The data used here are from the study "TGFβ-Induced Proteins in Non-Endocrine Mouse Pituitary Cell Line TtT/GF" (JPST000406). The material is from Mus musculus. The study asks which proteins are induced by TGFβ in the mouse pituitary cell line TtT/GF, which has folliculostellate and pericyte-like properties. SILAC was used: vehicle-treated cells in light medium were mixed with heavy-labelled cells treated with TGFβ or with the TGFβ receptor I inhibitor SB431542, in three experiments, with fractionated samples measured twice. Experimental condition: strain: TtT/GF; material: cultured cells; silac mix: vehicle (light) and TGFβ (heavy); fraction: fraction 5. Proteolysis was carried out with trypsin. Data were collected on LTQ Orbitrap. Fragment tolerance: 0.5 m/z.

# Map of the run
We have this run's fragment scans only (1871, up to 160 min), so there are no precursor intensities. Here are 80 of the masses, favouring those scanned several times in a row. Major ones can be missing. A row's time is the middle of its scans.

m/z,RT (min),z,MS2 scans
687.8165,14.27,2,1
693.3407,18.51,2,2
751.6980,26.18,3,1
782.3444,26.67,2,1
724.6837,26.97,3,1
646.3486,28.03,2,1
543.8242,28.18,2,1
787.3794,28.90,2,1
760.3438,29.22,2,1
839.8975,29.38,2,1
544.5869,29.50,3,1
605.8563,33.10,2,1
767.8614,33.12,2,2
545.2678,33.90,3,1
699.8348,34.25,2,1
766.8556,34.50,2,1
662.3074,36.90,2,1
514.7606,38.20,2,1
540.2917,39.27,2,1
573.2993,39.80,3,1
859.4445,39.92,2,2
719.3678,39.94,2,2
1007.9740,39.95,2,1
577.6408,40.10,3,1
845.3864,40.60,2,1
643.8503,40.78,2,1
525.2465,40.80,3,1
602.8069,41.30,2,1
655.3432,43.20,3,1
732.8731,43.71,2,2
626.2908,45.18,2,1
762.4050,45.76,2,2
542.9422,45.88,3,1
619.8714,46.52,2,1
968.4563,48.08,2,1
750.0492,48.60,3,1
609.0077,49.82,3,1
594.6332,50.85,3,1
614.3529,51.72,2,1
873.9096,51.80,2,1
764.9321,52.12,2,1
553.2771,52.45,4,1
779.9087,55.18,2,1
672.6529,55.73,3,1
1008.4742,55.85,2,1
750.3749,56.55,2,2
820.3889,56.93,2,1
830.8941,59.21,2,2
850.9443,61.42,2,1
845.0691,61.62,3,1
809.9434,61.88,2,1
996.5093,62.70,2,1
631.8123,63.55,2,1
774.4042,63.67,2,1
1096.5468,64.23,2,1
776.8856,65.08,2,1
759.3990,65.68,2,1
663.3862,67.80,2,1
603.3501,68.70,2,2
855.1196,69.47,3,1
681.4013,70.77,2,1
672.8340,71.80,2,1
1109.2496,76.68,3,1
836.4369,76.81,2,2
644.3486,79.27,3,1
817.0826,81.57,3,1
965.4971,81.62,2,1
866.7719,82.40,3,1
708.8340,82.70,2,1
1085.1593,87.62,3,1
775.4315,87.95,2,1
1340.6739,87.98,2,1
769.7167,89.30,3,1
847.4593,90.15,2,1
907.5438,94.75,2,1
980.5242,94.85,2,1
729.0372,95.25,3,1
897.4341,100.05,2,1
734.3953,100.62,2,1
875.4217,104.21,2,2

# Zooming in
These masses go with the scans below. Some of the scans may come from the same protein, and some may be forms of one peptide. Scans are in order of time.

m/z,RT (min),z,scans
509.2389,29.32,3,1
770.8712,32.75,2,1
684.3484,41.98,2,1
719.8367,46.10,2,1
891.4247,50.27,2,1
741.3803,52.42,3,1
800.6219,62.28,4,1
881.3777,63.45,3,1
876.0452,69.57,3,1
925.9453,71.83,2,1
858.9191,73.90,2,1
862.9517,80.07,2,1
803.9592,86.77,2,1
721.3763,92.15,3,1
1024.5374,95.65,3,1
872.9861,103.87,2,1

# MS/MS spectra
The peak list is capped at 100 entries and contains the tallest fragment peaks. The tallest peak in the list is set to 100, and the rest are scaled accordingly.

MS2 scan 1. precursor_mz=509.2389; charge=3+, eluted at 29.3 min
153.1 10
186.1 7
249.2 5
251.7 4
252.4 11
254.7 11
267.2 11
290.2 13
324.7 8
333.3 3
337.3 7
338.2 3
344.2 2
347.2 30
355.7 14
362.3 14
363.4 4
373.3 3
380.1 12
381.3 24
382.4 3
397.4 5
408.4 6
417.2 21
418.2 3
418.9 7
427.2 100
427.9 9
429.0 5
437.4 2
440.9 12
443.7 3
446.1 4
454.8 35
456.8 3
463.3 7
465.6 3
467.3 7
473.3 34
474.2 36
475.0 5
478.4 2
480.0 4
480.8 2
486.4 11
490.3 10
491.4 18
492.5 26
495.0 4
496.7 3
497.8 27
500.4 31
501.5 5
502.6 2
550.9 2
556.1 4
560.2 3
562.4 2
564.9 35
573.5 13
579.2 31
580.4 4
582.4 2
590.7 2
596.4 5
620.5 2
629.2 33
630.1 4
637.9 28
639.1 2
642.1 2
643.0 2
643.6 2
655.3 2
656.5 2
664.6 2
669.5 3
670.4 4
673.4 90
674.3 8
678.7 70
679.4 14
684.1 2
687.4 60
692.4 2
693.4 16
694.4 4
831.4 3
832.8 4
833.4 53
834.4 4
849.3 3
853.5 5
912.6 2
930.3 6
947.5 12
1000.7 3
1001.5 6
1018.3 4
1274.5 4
Candidate peptides: {"HELQANC(cam)YEEVK(+6)": "high, 99%"}
Protein: Cofilin-1 (Cfl1, P18760)
Peaks accounted for: b7^2 427.2, y5 673.4, b11^2 687.4, y6 833.4, y7^2 474.2, b5 579.2, b6^2 347.2, b10^2 637.9, y3 381.3, y6^2 417.2, b6 693.4, b3-18 362.3, b5^2 290.2, b9^2 573.5, y7 947.5, b3 380.1, y2 252.4, b4^2 254.7, b2 267.2, b4-18 490.3, y1 153.1, y5 M+1 674.3, y8-17 1001.5, b2-18 249.2, b7 853.5, b10 1274.5, y6 M+1 834.4, b3-18 M+1 363.4, b6 M+1 694.4, y3 M+1 382.4

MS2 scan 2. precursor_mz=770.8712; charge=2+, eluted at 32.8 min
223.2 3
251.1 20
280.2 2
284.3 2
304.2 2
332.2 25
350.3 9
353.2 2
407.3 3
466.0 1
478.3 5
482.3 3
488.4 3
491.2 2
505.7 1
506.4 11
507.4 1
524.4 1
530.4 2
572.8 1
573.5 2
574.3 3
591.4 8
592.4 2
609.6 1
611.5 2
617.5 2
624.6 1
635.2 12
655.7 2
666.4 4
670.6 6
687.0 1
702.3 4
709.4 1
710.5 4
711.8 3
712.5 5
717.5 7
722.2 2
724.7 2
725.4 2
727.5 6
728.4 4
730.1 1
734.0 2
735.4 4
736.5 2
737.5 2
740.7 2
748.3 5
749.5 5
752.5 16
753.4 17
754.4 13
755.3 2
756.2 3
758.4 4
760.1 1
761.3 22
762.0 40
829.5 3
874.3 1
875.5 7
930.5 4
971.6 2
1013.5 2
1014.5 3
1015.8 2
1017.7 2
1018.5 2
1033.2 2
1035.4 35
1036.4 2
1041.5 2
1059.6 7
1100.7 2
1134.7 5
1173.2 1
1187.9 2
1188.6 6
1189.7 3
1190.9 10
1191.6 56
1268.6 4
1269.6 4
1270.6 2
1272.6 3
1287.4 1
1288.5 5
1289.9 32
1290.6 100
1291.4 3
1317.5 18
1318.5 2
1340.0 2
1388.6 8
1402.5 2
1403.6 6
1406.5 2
Candidate peptides: {"HLVGVC(cam)YTEEEAK(+6)": "high, 99%"}
Protein: Cytochrome c1, heme protein, mitochondrial (Cyc1, Q9D0M3)
Peaks accounted for: y11 1290.6, y10 1191.6, precursor-18^2 762.0, y8 1035.4, b3-18 332.2, b2 251.1, b11 1317.5, b5 506.4, b3 350.3, b12 1388.6, y7 875.5, b9 1059.6, b10 1188.6, a5 478.3, y6 712.5, b6 666.4, y12^2 702.3, b8 930.5, y11 M+1 1291.4, b10 M+1 1189.7, b7 829.5, y11-18 1272.6, y4 482.3, a2 223.2, b5-18 488.4, b4 407.3, y5 611.5, y8-17 1018.5, y8 M+1 1036.4, b11 M+1 1318.5, b5 M+1 507.4

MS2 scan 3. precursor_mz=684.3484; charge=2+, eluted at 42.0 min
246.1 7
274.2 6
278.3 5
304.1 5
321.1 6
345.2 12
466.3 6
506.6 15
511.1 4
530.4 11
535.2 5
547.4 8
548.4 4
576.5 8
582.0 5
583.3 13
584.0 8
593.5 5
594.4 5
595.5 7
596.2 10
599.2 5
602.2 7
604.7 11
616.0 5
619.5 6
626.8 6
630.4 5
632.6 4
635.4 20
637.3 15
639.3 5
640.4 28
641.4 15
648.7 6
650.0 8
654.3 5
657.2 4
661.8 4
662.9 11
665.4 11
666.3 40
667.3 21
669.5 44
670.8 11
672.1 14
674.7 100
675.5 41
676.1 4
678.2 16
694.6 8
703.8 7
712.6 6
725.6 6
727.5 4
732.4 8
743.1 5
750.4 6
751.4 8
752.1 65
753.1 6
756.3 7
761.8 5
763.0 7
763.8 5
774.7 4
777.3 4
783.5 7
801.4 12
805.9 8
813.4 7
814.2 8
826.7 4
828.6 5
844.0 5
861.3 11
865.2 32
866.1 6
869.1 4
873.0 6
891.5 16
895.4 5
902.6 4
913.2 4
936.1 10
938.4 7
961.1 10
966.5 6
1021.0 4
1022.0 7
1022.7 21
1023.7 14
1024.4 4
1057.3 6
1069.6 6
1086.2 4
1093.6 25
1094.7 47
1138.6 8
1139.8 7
Candidate peptides: {"C(cam)IASNQVEALEK(+6)": "high, 98%"}
Protein: Leucine-rich PPR motif-containing protein, mitochondrial (Lrpprc, Q6PB66)
Peaks accounted for: y10 1094.7, b3 345.2, y11^2 604.7, y6 694.6, b7-17 756.3, a2 246.1, y4 466.3, b2 274.2, b10-17 1069.6, b8 902.6

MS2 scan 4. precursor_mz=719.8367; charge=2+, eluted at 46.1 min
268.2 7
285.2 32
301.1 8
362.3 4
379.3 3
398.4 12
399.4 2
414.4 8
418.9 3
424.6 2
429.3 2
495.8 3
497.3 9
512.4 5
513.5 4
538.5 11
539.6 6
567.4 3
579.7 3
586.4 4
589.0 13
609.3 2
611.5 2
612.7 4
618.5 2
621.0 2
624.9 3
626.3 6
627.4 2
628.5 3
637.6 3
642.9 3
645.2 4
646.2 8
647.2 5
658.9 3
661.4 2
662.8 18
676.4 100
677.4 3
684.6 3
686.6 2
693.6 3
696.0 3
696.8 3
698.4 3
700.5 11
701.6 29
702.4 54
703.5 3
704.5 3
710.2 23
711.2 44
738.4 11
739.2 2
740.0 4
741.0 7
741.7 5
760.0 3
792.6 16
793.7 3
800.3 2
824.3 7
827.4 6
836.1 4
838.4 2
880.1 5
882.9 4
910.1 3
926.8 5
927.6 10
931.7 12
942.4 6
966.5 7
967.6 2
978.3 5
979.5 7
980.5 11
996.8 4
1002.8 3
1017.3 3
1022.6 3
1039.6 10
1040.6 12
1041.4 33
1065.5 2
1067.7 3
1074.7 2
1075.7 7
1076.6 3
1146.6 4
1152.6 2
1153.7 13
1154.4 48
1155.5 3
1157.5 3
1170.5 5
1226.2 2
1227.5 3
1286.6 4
Candidate peptides: {"FHINWEDNTEK(+6)": "high, 99%"}
Protein: Histone chaperone ASF1A (Asf1a, Q9CQE6)
Peaks accounted for: y9 1154.4, precursor-18^2 711.2, y8 1041.4, b2 285.2, b3 398.4, y7 927.6, b8-17 1039.6, y4 497.3, y10^2 646.2, b7 942.4, b6 827.4, b4 512.4, b10 1286.6, y9 M+1 1155.5, b9 1157.5, b5 698.4, b3 M+1 399.4

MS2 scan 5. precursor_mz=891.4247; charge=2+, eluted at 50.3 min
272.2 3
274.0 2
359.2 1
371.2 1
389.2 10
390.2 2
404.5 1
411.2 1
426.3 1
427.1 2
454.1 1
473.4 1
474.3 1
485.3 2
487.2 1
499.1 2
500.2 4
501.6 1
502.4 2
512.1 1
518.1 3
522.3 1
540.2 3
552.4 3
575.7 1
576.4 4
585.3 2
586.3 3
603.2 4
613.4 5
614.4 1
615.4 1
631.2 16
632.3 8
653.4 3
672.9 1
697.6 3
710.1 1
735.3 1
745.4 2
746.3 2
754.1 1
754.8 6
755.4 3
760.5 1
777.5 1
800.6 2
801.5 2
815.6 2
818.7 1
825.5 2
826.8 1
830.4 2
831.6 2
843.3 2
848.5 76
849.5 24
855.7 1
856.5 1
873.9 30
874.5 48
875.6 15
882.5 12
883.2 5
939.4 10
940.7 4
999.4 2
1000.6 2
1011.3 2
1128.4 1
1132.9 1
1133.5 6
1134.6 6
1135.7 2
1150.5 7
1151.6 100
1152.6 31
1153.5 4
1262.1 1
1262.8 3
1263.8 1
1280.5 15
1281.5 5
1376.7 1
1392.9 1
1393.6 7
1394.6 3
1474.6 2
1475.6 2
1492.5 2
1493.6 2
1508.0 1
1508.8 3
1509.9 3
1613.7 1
Candidate peptides: {"C(cam)IDLEPDNATTYVHK(+6)": "high, 99%"}
Protein: Mitochondrial import receptor subunit TOM70 (Tomm70, Q9CZW5)
Peaks accounted for: y10 1151.6, y10 M+1 1152.6, b5 631.2, y11 1280.5, precursor-18^2 882.5, y3 or b3 389.2, y8 939.4, b5 M+1 632.3, y13^2 754.8, y10-18 1133.5, b5-18 613.4, y11 M+1 1281.5, y10^2 576.4, a5 603.2, y12^2 697.6, y13 1508.8, y5 653.4, y2-18 272.2, y4 552.4, b4 502.4, b7 843.3, b5-18 M+1 614.4

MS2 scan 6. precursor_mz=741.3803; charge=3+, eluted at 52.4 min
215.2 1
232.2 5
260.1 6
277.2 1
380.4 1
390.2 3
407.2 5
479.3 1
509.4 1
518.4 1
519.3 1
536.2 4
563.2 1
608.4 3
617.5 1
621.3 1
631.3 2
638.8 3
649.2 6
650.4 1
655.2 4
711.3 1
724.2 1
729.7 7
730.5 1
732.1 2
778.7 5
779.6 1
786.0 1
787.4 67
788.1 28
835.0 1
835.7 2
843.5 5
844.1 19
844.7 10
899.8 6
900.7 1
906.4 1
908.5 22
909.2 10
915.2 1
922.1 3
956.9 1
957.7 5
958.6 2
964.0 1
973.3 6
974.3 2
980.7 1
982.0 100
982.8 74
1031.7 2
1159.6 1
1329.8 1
Candidate peptides: {"C(cam)VFELPAENAK(+6)PHDVEINK(+6)": "high, 99%"}
Protein: Vesicle-associated membrane protein-associated protein B (Vapb, Q9QY76)
Peaks accounted for: y17^2 982.0, y14^2 787.4, y16^2 908.5, y15^2 844.1, b2 260.1, b5 649.2, a2 232.2, y8 957.7, b3 407.2, y7-17 843.5, y17^3 655.2, b4 536.2, y5 608.4, b3-17 390.2, b16^2 922.1, y11^2 638.8, b5-18 631.3, y18^2 1031.7, y8 M+1 958.6, b5 M+1 650.4

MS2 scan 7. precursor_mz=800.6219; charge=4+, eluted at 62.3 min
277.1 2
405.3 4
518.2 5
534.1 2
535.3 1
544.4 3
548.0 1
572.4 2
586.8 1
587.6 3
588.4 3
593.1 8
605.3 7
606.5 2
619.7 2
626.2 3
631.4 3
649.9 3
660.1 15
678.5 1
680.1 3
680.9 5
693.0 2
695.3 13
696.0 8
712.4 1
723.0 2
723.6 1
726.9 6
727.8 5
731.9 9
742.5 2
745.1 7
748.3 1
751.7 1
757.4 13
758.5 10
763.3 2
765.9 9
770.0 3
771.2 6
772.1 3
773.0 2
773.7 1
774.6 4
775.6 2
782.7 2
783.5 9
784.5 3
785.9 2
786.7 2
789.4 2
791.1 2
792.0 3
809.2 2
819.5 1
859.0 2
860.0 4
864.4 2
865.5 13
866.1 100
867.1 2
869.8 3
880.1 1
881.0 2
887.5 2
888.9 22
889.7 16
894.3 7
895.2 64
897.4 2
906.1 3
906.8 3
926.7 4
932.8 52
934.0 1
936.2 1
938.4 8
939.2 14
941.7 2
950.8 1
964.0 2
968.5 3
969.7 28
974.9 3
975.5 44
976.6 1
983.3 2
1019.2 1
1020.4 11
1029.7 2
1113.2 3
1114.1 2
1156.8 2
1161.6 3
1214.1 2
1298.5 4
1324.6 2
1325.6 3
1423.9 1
Candidate peptides: {"LYQLSPADSGEYVC(cam)QVAGSSHPEHEASFK(+6)": "high, 99%"}
Protein: Basement membrane-specific heparan sulfate proteoglycan core protein (Hspg2, Q05793)
Peaks accounted for: y24^3 866.1, y25^3 895.2, y26^3 or b17-18^2 932.8, b9 975.5, y16^2 888.9, y12^2 660.1, y13^2 695.3, y18^2 1020.4, b14-18^2 783.5, y17^2 938.4, y14^2 745.1, b5 605.3, b4 518.2, b3 405.3, y11^2 631.4, y9^2 544.4, b16^2 906.1, b11 1161.6, y20^2 1113.2, b17^2 941.7, b12 1324.6, y22^2 1214.1, b9 M+1 976.6

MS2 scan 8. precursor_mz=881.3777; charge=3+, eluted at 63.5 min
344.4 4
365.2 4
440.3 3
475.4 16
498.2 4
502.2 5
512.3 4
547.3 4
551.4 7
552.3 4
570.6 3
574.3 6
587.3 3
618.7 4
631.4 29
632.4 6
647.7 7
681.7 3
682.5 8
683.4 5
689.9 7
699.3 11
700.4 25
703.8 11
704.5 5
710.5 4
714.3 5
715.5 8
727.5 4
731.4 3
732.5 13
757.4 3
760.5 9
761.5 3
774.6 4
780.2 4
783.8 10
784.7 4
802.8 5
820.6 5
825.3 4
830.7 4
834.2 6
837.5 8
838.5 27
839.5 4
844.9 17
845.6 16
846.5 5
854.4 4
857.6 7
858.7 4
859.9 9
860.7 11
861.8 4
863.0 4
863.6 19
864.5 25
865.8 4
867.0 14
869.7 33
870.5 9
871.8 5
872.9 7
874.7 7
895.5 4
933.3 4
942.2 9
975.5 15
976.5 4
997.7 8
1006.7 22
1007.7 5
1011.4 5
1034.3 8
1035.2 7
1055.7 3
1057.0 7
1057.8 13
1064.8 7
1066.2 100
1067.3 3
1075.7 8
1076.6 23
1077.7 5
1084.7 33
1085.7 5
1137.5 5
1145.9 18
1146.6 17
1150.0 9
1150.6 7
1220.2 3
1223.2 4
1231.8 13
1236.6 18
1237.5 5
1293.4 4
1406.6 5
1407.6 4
Candidate peptides: {"FGFC(cam)PM(ox)AAHEEIC(cam)TTNEGVMYR(+6)": "high, 98%"}
Protein: Fibronectin (Fn1, P11276)
Peaks accounted for: y18^2 1066.2, b19^2 1084.7, y5 631.4, y9 1076.6, b17^2 1006.7, y10 1236.6, y19^2 1145.9, y3 475.4, y8 975.5, b21^2 1231.8, b12^2 703.8, b13^2 783.8, b16^2 942.2, y6 760.5, b20^2 1150.0, y14^2 872.9, y5 M+1 632.4, y4 574.3, y9 M+1 1077.7, y10 M+1 1237.5, b12 1406.6, b4 512.3, y8 M+1 976.5, b12 M+1 1407.6, y6 M+1 761.5

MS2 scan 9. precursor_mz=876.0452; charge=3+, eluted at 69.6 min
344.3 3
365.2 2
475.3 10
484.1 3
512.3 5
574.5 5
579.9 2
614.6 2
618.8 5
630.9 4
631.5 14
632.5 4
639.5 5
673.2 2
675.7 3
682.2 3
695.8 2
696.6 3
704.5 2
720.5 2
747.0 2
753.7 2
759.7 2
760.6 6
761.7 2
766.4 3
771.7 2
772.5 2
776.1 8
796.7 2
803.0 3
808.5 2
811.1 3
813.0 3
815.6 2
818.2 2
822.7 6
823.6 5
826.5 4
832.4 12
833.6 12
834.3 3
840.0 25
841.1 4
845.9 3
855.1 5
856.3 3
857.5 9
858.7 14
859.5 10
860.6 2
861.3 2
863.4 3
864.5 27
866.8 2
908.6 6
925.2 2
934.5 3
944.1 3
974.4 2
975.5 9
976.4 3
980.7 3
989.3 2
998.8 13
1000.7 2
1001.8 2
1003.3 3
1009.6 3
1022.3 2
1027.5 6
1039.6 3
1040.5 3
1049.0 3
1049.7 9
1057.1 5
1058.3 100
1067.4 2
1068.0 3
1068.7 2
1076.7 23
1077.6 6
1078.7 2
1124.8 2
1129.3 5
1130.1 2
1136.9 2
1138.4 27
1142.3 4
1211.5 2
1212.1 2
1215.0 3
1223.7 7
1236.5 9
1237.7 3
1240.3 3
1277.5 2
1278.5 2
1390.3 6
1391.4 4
Against scan 8, the neutral mass is about 16.00 Da lighter. Shared peaks include that scan's b4, y3, y5, y6, y8 and y10. Moved by the same mass, divided by the ion's charge: that scan's b17^2 to 998.8, y18^2 to 1058.3, y19^2 to 1138.4.
Candidate peptides: {"FGFC(cam)PMAAHEEIC(cam)TTNEGVMYR(+6)": "high, 99%"}
Protein: Fibronectin (Fn1, P11276)
Peaks accounted for: y18^2 1058.3, y19^2 1138.4, b8-18 or y14-17^2 864.5, y9 or b19^2 1076.7, y5 631.5, b17^2 998.8, y3 475.3, y10 1236.5, y8 975.5, y7-17 857.5, y6 760.6, y15^2 908.6, b4 512.3, y5 M+1 632.5, y2 344.3, y8 M+1 976.4, y16^2 944.1, y17^2 1009.6, y6 M+1 761.7, b11 1277.5, b11 M+1 1278.5

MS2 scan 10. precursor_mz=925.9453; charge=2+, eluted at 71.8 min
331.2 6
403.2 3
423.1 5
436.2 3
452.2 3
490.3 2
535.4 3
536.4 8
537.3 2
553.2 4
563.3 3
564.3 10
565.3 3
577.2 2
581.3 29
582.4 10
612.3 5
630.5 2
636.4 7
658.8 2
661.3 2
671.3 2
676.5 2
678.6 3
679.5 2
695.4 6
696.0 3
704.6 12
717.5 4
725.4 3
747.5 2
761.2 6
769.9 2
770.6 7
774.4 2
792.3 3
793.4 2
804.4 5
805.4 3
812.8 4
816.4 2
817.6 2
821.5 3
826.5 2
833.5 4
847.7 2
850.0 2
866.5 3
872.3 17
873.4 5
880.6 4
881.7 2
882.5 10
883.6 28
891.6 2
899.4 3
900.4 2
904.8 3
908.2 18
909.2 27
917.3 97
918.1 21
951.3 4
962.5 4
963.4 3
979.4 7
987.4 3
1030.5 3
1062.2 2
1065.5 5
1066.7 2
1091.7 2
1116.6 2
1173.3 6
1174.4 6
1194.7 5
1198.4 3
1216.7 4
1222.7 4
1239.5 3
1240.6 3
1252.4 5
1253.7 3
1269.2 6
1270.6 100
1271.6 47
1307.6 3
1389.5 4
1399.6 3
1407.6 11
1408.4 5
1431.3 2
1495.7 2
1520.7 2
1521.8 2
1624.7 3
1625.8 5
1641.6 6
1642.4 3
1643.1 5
Candidate peptides: {"C(cam)GILHPGEDFLC(cam)LEGK(+6)": "medium, 65%", "C(cam)GIIHPGEDFLC(cam)LEGK(+6)": "very low, 30%"}
Protein: Plasma membrane calcium-transporting ATPase 1 (Atp2b1, G5E829) (or a close relative)
Peaks accounted for (first sequence): y11 1270.6, precursor-18^2 917.3, y11 M+1 1271.6, b5 581.3, y7 872.3, y12^2 704.6, y12 1407.6, b5 M+1 582.4, b9 979.4, b3 331.2, b14 1641.6, y5 612.3, y12 M+1 1408.4, y7 M+1 873.4, y12-18 1389.5, a5 553.2, y6 725.4, b14 M+1 1642.4, b12 1399.6, b11 1239.5, y4 452.2, y8 987.4, b5-18 563.3, y13 M+1 1521.8, y13 1520.7, y9 1116.6

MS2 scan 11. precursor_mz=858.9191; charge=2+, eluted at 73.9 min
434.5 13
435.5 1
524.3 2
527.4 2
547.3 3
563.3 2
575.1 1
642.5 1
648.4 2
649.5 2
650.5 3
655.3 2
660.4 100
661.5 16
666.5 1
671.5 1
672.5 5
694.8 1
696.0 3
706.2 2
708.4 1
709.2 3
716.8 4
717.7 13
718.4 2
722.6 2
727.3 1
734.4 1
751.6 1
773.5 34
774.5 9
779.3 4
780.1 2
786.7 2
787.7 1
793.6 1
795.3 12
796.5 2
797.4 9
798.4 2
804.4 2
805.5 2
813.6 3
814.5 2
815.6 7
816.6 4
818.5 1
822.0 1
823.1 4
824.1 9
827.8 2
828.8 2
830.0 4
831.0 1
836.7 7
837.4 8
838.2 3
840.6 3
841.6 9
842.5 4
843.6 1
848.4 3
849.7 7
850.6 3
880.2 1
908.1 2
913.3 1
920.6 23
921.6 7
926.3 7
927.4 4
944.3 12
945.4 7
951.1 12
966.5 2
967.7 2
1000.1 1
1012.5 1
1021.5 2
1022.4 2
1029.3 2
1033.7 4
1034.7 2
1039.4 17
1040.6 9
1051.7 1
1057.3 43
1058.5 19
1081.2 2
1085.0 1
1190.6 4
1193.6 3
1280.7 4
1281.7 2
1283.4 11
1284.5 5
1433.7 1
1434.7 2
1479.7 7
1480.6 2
Candidate peptides: {"SGEYSC(cam)IFLPEPVGR(+6)": "high, 99%"}
Protein: Basigin (Bsg, P18572)
Peaks accounted for: y6 660.4, b9 1057.3, y7 773.5, y8 920.6, b9 M+1 1058.5, b9-18 1039.4, y6 M+1 661.5, y4 434.5, b8 944.3, b9-18 M+1 1040.6, y7 M+1 774.5, b7 797.4, b8-18 926.3, b13 1479.7, y14^2 815.6, y8 M+1 921.6, b8 M+1 945.4, b8-18 M+1 927.4, y9 1033.7, b7-18 779.3, y11 1280.7, y10 1193.6, y11 M+1 1281.7, y9 M+1 1034.7, b7-18 M+1 780.1, b13 M+1 1480.6, b7 M+1 798.4, y4 M+1 435.5

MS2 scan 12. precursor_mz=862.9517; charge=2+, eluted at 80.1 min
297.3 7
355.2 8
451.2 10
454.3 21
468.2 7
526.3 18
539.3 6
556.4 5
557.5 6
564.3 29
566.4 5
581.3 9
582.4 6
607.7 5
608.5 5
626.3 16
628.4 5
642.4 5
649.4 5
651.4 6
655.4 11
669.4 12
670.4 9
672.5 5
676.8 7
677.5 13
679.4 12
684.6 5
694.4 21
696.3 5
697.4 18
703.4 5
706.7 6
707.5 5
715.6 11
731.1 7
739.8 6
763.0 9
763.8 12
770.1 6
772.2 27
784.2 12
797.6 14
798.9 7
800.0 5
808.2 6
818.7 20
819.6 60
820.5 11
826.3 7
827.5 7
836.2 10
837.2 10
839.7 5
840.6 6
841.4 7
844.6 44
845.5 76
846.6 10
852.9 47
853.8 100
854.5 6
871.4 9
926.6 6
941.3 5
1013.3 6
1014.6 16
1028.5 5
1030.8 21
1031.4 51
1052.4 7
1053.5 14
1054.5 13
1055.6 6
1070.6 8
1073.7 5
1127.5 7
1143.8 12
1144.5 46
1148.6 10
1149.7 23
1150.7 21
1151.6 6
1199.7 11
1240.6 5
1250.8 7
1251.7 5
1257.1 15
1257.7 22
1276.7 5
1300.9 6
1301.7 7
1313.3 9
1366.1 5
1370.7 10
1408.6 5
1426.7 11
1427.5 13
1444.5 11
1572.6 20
Candidate peptides: {"QLLLLLC(cam)SEENMQK(+6)": "high, 99%"}
Protein: Leucine-rich PPR motif-containing protein, mitochondrial (Lrpprc, Q6PB66)
Peaks accounted for: precursor-18^2 853.8, y8 1031.4, y9 1144.5, b5-17 564.3, y10 1257.7, b6 694.4, b13 1572.6, y4 526.3, b9-17 1053.5, b6-17 677.5, y6 784.2, b12 1444.5, b10 1199.7, b12-18 1426.7, y5 655.4, y11 1370.7, b4-17 451.2, b5 581.3, y7 871.4, b3 355.2, b9 1070.6, b4 468.2, y9-17 1127.5, y8-18 1013.3, y10-17 1240.6

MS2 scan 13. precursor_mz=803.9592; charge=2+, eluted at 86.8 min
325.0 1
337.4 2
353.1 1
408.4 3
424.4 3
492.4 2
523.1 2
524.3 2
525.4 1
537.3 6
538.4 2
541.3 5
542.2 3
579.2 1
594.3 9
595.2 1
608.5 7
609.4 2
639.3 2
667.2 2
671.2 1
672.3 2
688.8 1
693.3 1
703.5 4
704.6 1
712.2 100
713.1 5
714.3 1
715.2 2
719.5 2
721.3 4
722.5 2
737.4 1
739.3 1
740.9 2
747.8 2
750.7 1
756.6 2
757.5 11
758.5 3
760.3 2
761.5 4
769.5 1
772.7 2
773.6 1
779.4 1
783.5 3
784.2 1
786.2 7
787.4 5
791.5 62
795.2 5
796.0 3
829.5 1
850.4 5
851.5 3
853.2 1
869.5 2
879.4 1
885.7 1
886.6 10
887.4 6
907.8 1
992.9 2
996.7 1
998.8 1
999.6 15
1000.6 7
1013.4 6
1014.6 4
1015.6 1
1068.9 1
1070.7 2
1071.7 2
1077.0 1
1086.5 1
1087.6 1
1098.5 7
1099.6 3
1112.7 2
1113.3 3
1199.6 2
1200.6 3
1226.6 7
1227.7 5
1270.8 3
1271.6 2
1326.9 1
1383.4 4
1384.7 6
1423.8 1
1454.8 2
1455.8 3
Candidate peptides: {"LAPVQVLEYGEAIAK(+6)": "high, 99%"}
Protein: Sorbin and SH3 domain-containing protein 1 (Sorbs1, Q62417)
Peaks accounted for: y13^2 712.2, y9 999.6, y7 757.5, y8 886.6, y6 594.3, b6 608.5, y10 1098.5, y9 M+1 1000.6, y11 1226.6, y8 M+1 887.4, b9 1013.4, y5 537.3, y11 M+1 1227.7, b8 850.4, b7-18 703.5, b7 721.3, y7 M+1 758.5, y10 M+1 1099.6, b8 M+1 851.5, b12 1270.8, y4 408.4, b6 M+1 609.4, y3 337.4, b14 1454.8, b11 1199.6, b12 M+1 1271.6, y5 M+1 538.4, y6 M+1 595.2, b7-18 M+1 704.6

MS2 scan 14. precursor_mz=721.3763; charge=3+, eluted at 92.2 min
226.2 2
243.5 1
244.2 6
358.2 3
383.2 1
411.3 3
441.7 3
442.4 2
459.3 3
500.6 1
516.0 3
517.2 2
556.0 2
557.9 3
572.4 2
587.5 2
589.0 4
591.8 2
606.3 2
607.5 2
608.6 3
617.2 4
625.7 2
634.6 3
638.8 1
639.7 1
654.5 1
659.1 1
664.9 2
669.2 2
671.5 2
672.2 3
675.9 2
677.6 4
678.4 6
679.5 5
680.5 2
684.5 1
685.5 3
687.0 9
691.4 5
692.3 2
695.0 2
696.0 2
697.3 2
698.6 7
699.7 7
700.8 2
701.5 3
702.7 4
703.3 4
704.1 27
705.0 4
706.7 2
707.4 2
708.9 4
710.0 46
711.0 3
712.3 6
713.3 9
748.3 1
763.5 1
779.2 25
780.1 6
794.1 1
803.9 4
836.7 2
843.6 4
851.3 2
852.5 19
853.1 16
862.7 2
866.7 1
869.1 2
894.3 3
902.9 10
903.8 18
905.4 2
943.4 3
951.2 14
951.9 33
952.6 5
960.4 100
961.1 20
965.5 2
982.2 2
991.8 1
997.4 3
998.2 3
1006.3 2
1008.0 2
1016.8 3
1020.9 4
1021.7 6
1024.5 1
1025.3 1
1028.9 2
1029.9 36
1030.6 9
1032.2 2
Candidate peptides: {"NENTFLDLTVQQIEHLNK(+6)": "high, 99%"}
Protein: UTP--glucose-1-phosphate uridylyltransferase (Ugp2, Q91ZJ5)
Peaks accounted for: y16^2 960.4, y13^2 779.2, y14^2 852.5, y16-18^2 951.2, y15^2 902.9, b9-18 1030.6, y12-18^2 713.3, b2 244.2, b4 459.3, y9^2 557.9, b3 358.2, b5 606.3

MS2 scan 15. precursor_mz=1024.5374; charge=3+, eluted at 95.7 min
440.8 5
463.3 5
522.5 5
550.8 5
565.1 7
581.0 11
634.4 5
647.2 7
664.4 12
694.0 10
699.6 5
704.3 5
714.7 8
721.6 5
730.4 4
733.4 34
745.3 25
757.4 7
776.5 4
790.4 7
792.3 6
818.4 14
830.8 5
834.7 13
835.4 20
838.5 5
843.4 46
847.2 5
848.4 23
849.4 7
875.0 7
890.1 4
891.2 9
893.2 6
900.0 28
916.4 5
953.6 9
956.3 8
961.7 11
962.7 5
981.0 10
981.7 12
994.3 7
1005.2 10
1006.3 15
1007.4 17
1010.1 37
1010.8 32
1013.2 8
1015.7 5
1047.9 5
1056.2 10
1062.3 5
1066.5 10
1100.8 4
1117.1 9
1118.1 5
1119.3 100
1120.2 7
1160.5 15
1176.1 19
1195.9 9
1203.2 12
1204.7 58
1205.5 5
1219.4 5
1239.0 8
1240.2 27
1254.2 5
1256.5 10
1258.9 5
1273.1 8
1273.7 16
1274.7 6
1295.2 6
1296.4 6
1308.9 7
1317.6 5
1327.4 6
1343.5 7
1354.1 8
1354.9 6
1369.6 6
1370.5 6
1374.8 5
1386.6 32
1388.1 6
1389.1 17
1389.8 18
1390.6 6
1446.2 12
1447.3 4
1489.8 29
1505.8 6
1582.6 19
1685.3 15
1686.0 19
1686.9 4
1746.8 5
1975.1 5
Candidate peptides: no peptide assigned

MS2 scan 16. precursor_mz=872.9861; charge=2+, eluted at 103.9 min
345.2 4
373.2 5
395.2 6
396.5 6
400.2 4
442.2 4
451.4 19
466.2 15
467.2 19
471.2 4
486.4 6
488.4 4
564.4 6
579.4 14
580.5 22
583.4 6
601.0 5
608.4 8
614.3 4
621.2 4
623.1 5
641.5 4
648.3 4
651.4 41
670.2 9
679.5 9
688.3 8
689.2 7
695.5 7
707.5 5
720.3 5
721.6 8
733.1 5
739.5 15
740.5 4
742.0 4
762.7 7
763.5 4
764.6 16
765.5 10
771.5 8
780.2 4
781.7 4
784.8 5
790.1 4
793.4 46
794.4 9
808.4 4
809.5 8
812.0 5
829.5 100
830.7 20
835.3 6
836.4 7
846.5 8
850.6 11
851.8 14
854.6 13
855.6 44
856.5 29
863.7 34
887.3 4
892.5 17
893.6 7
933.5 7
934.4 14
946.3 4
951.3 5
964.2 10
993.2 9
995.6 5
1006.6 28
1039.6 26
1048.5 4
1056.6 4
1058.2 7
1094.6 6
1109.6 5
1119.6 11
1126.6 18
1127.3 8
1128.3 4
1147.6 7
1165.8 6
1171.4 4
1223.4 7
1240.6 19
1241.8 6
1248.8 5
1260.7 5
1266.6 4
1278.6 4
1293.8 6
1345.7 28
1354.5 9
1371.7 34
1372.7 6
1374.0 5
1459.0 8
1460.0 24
Candidate peptides: {"WVGGPEIELIAIATGGR(+6)": "high, 99%"}
Protein: T-complex protein 1 subunit epsilon (Cct5, P80316)
Peaks accounted for: y7 651.4, precursor-18^2 863.7, y10 1006.6, y13 1345.7, y6 580.5, y5 467.2, y8 764.6, b7 739.5, y11 1119.6, y8 M+1 765.5, b6-18 608.4, b11-18 1147.6, b11 1165.8, b10 1094.6, b12-18 1260.7, y12 1248.8, b7 M+1 740.5, b4 400.2

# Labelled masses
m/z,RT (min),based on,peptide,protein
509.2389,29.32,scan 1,HELQANC(cam)YEEVK(+6),Cfl1
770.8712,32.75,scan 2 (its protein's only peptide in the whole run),HLVGVC(cam)YTEEEAK(+6),Cyc1 (rests on one peptide)
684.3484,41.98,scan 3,C(cam)IASNQVEALEK(+6),Lrpprc
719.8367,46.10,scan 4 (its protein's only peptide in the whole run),FHINWEDNTEK(+6),Asf1a (rests on one peptide)
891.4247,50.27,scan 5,C(cam)IDLEPDNATTYVHK(+6),Tomm70
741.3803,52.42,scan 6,C(cam)VFELPAENAK(+6)PHDVEINK(+6),Vapb
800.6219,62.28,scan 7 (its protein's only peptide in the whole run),LYQLSPADSGEYVC(cam)QVAGSSHPEHEASFK(+6),Hspg2 (rests on one peptide)
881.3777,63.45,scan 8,FGFC(cam)PM(ox)AAHEEIC(cam)TTNEGVMYR(+6),Fn1
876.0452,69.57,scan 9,FGFC(cam)PMAAHEEIC(cam)TTNEGVMYR(+6),Fn1
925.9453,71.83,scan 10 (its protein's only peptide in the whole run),C(cam)GILHPGEDFLC(cam)LEGK(+6) (I or L uncertain),Atp2b1 (or a close relative) (rests on one peptide)
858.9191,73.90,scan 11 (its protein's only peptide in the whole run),SGEYSC(cam)IFLPEPVGR(+6),Bsg (rests on one peptide)
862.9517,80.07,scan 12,QLLLLLC(cam)SEENMQK(+6),Lrpprc
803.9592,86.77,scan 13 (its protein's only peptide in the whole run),LAPVQVLEYGEAIAK(+6),Sorbs1 (rests on one peptide)
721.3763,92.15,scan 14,NENTFLDLTVQQIEHLNK(+6),Ugp2
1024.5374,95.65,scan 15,unknown,-
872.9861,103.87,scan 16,WVGGPEIELIAIATGGR(+6),Cct5

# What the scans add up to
- Scans 3 and 12: 2 peptides of Leucine-rich PPR motif-containing protein, mitochondrial (Lrpprc, Q6PB66). These scans cover residues 683-696 and 929-940 of its 1392 residues.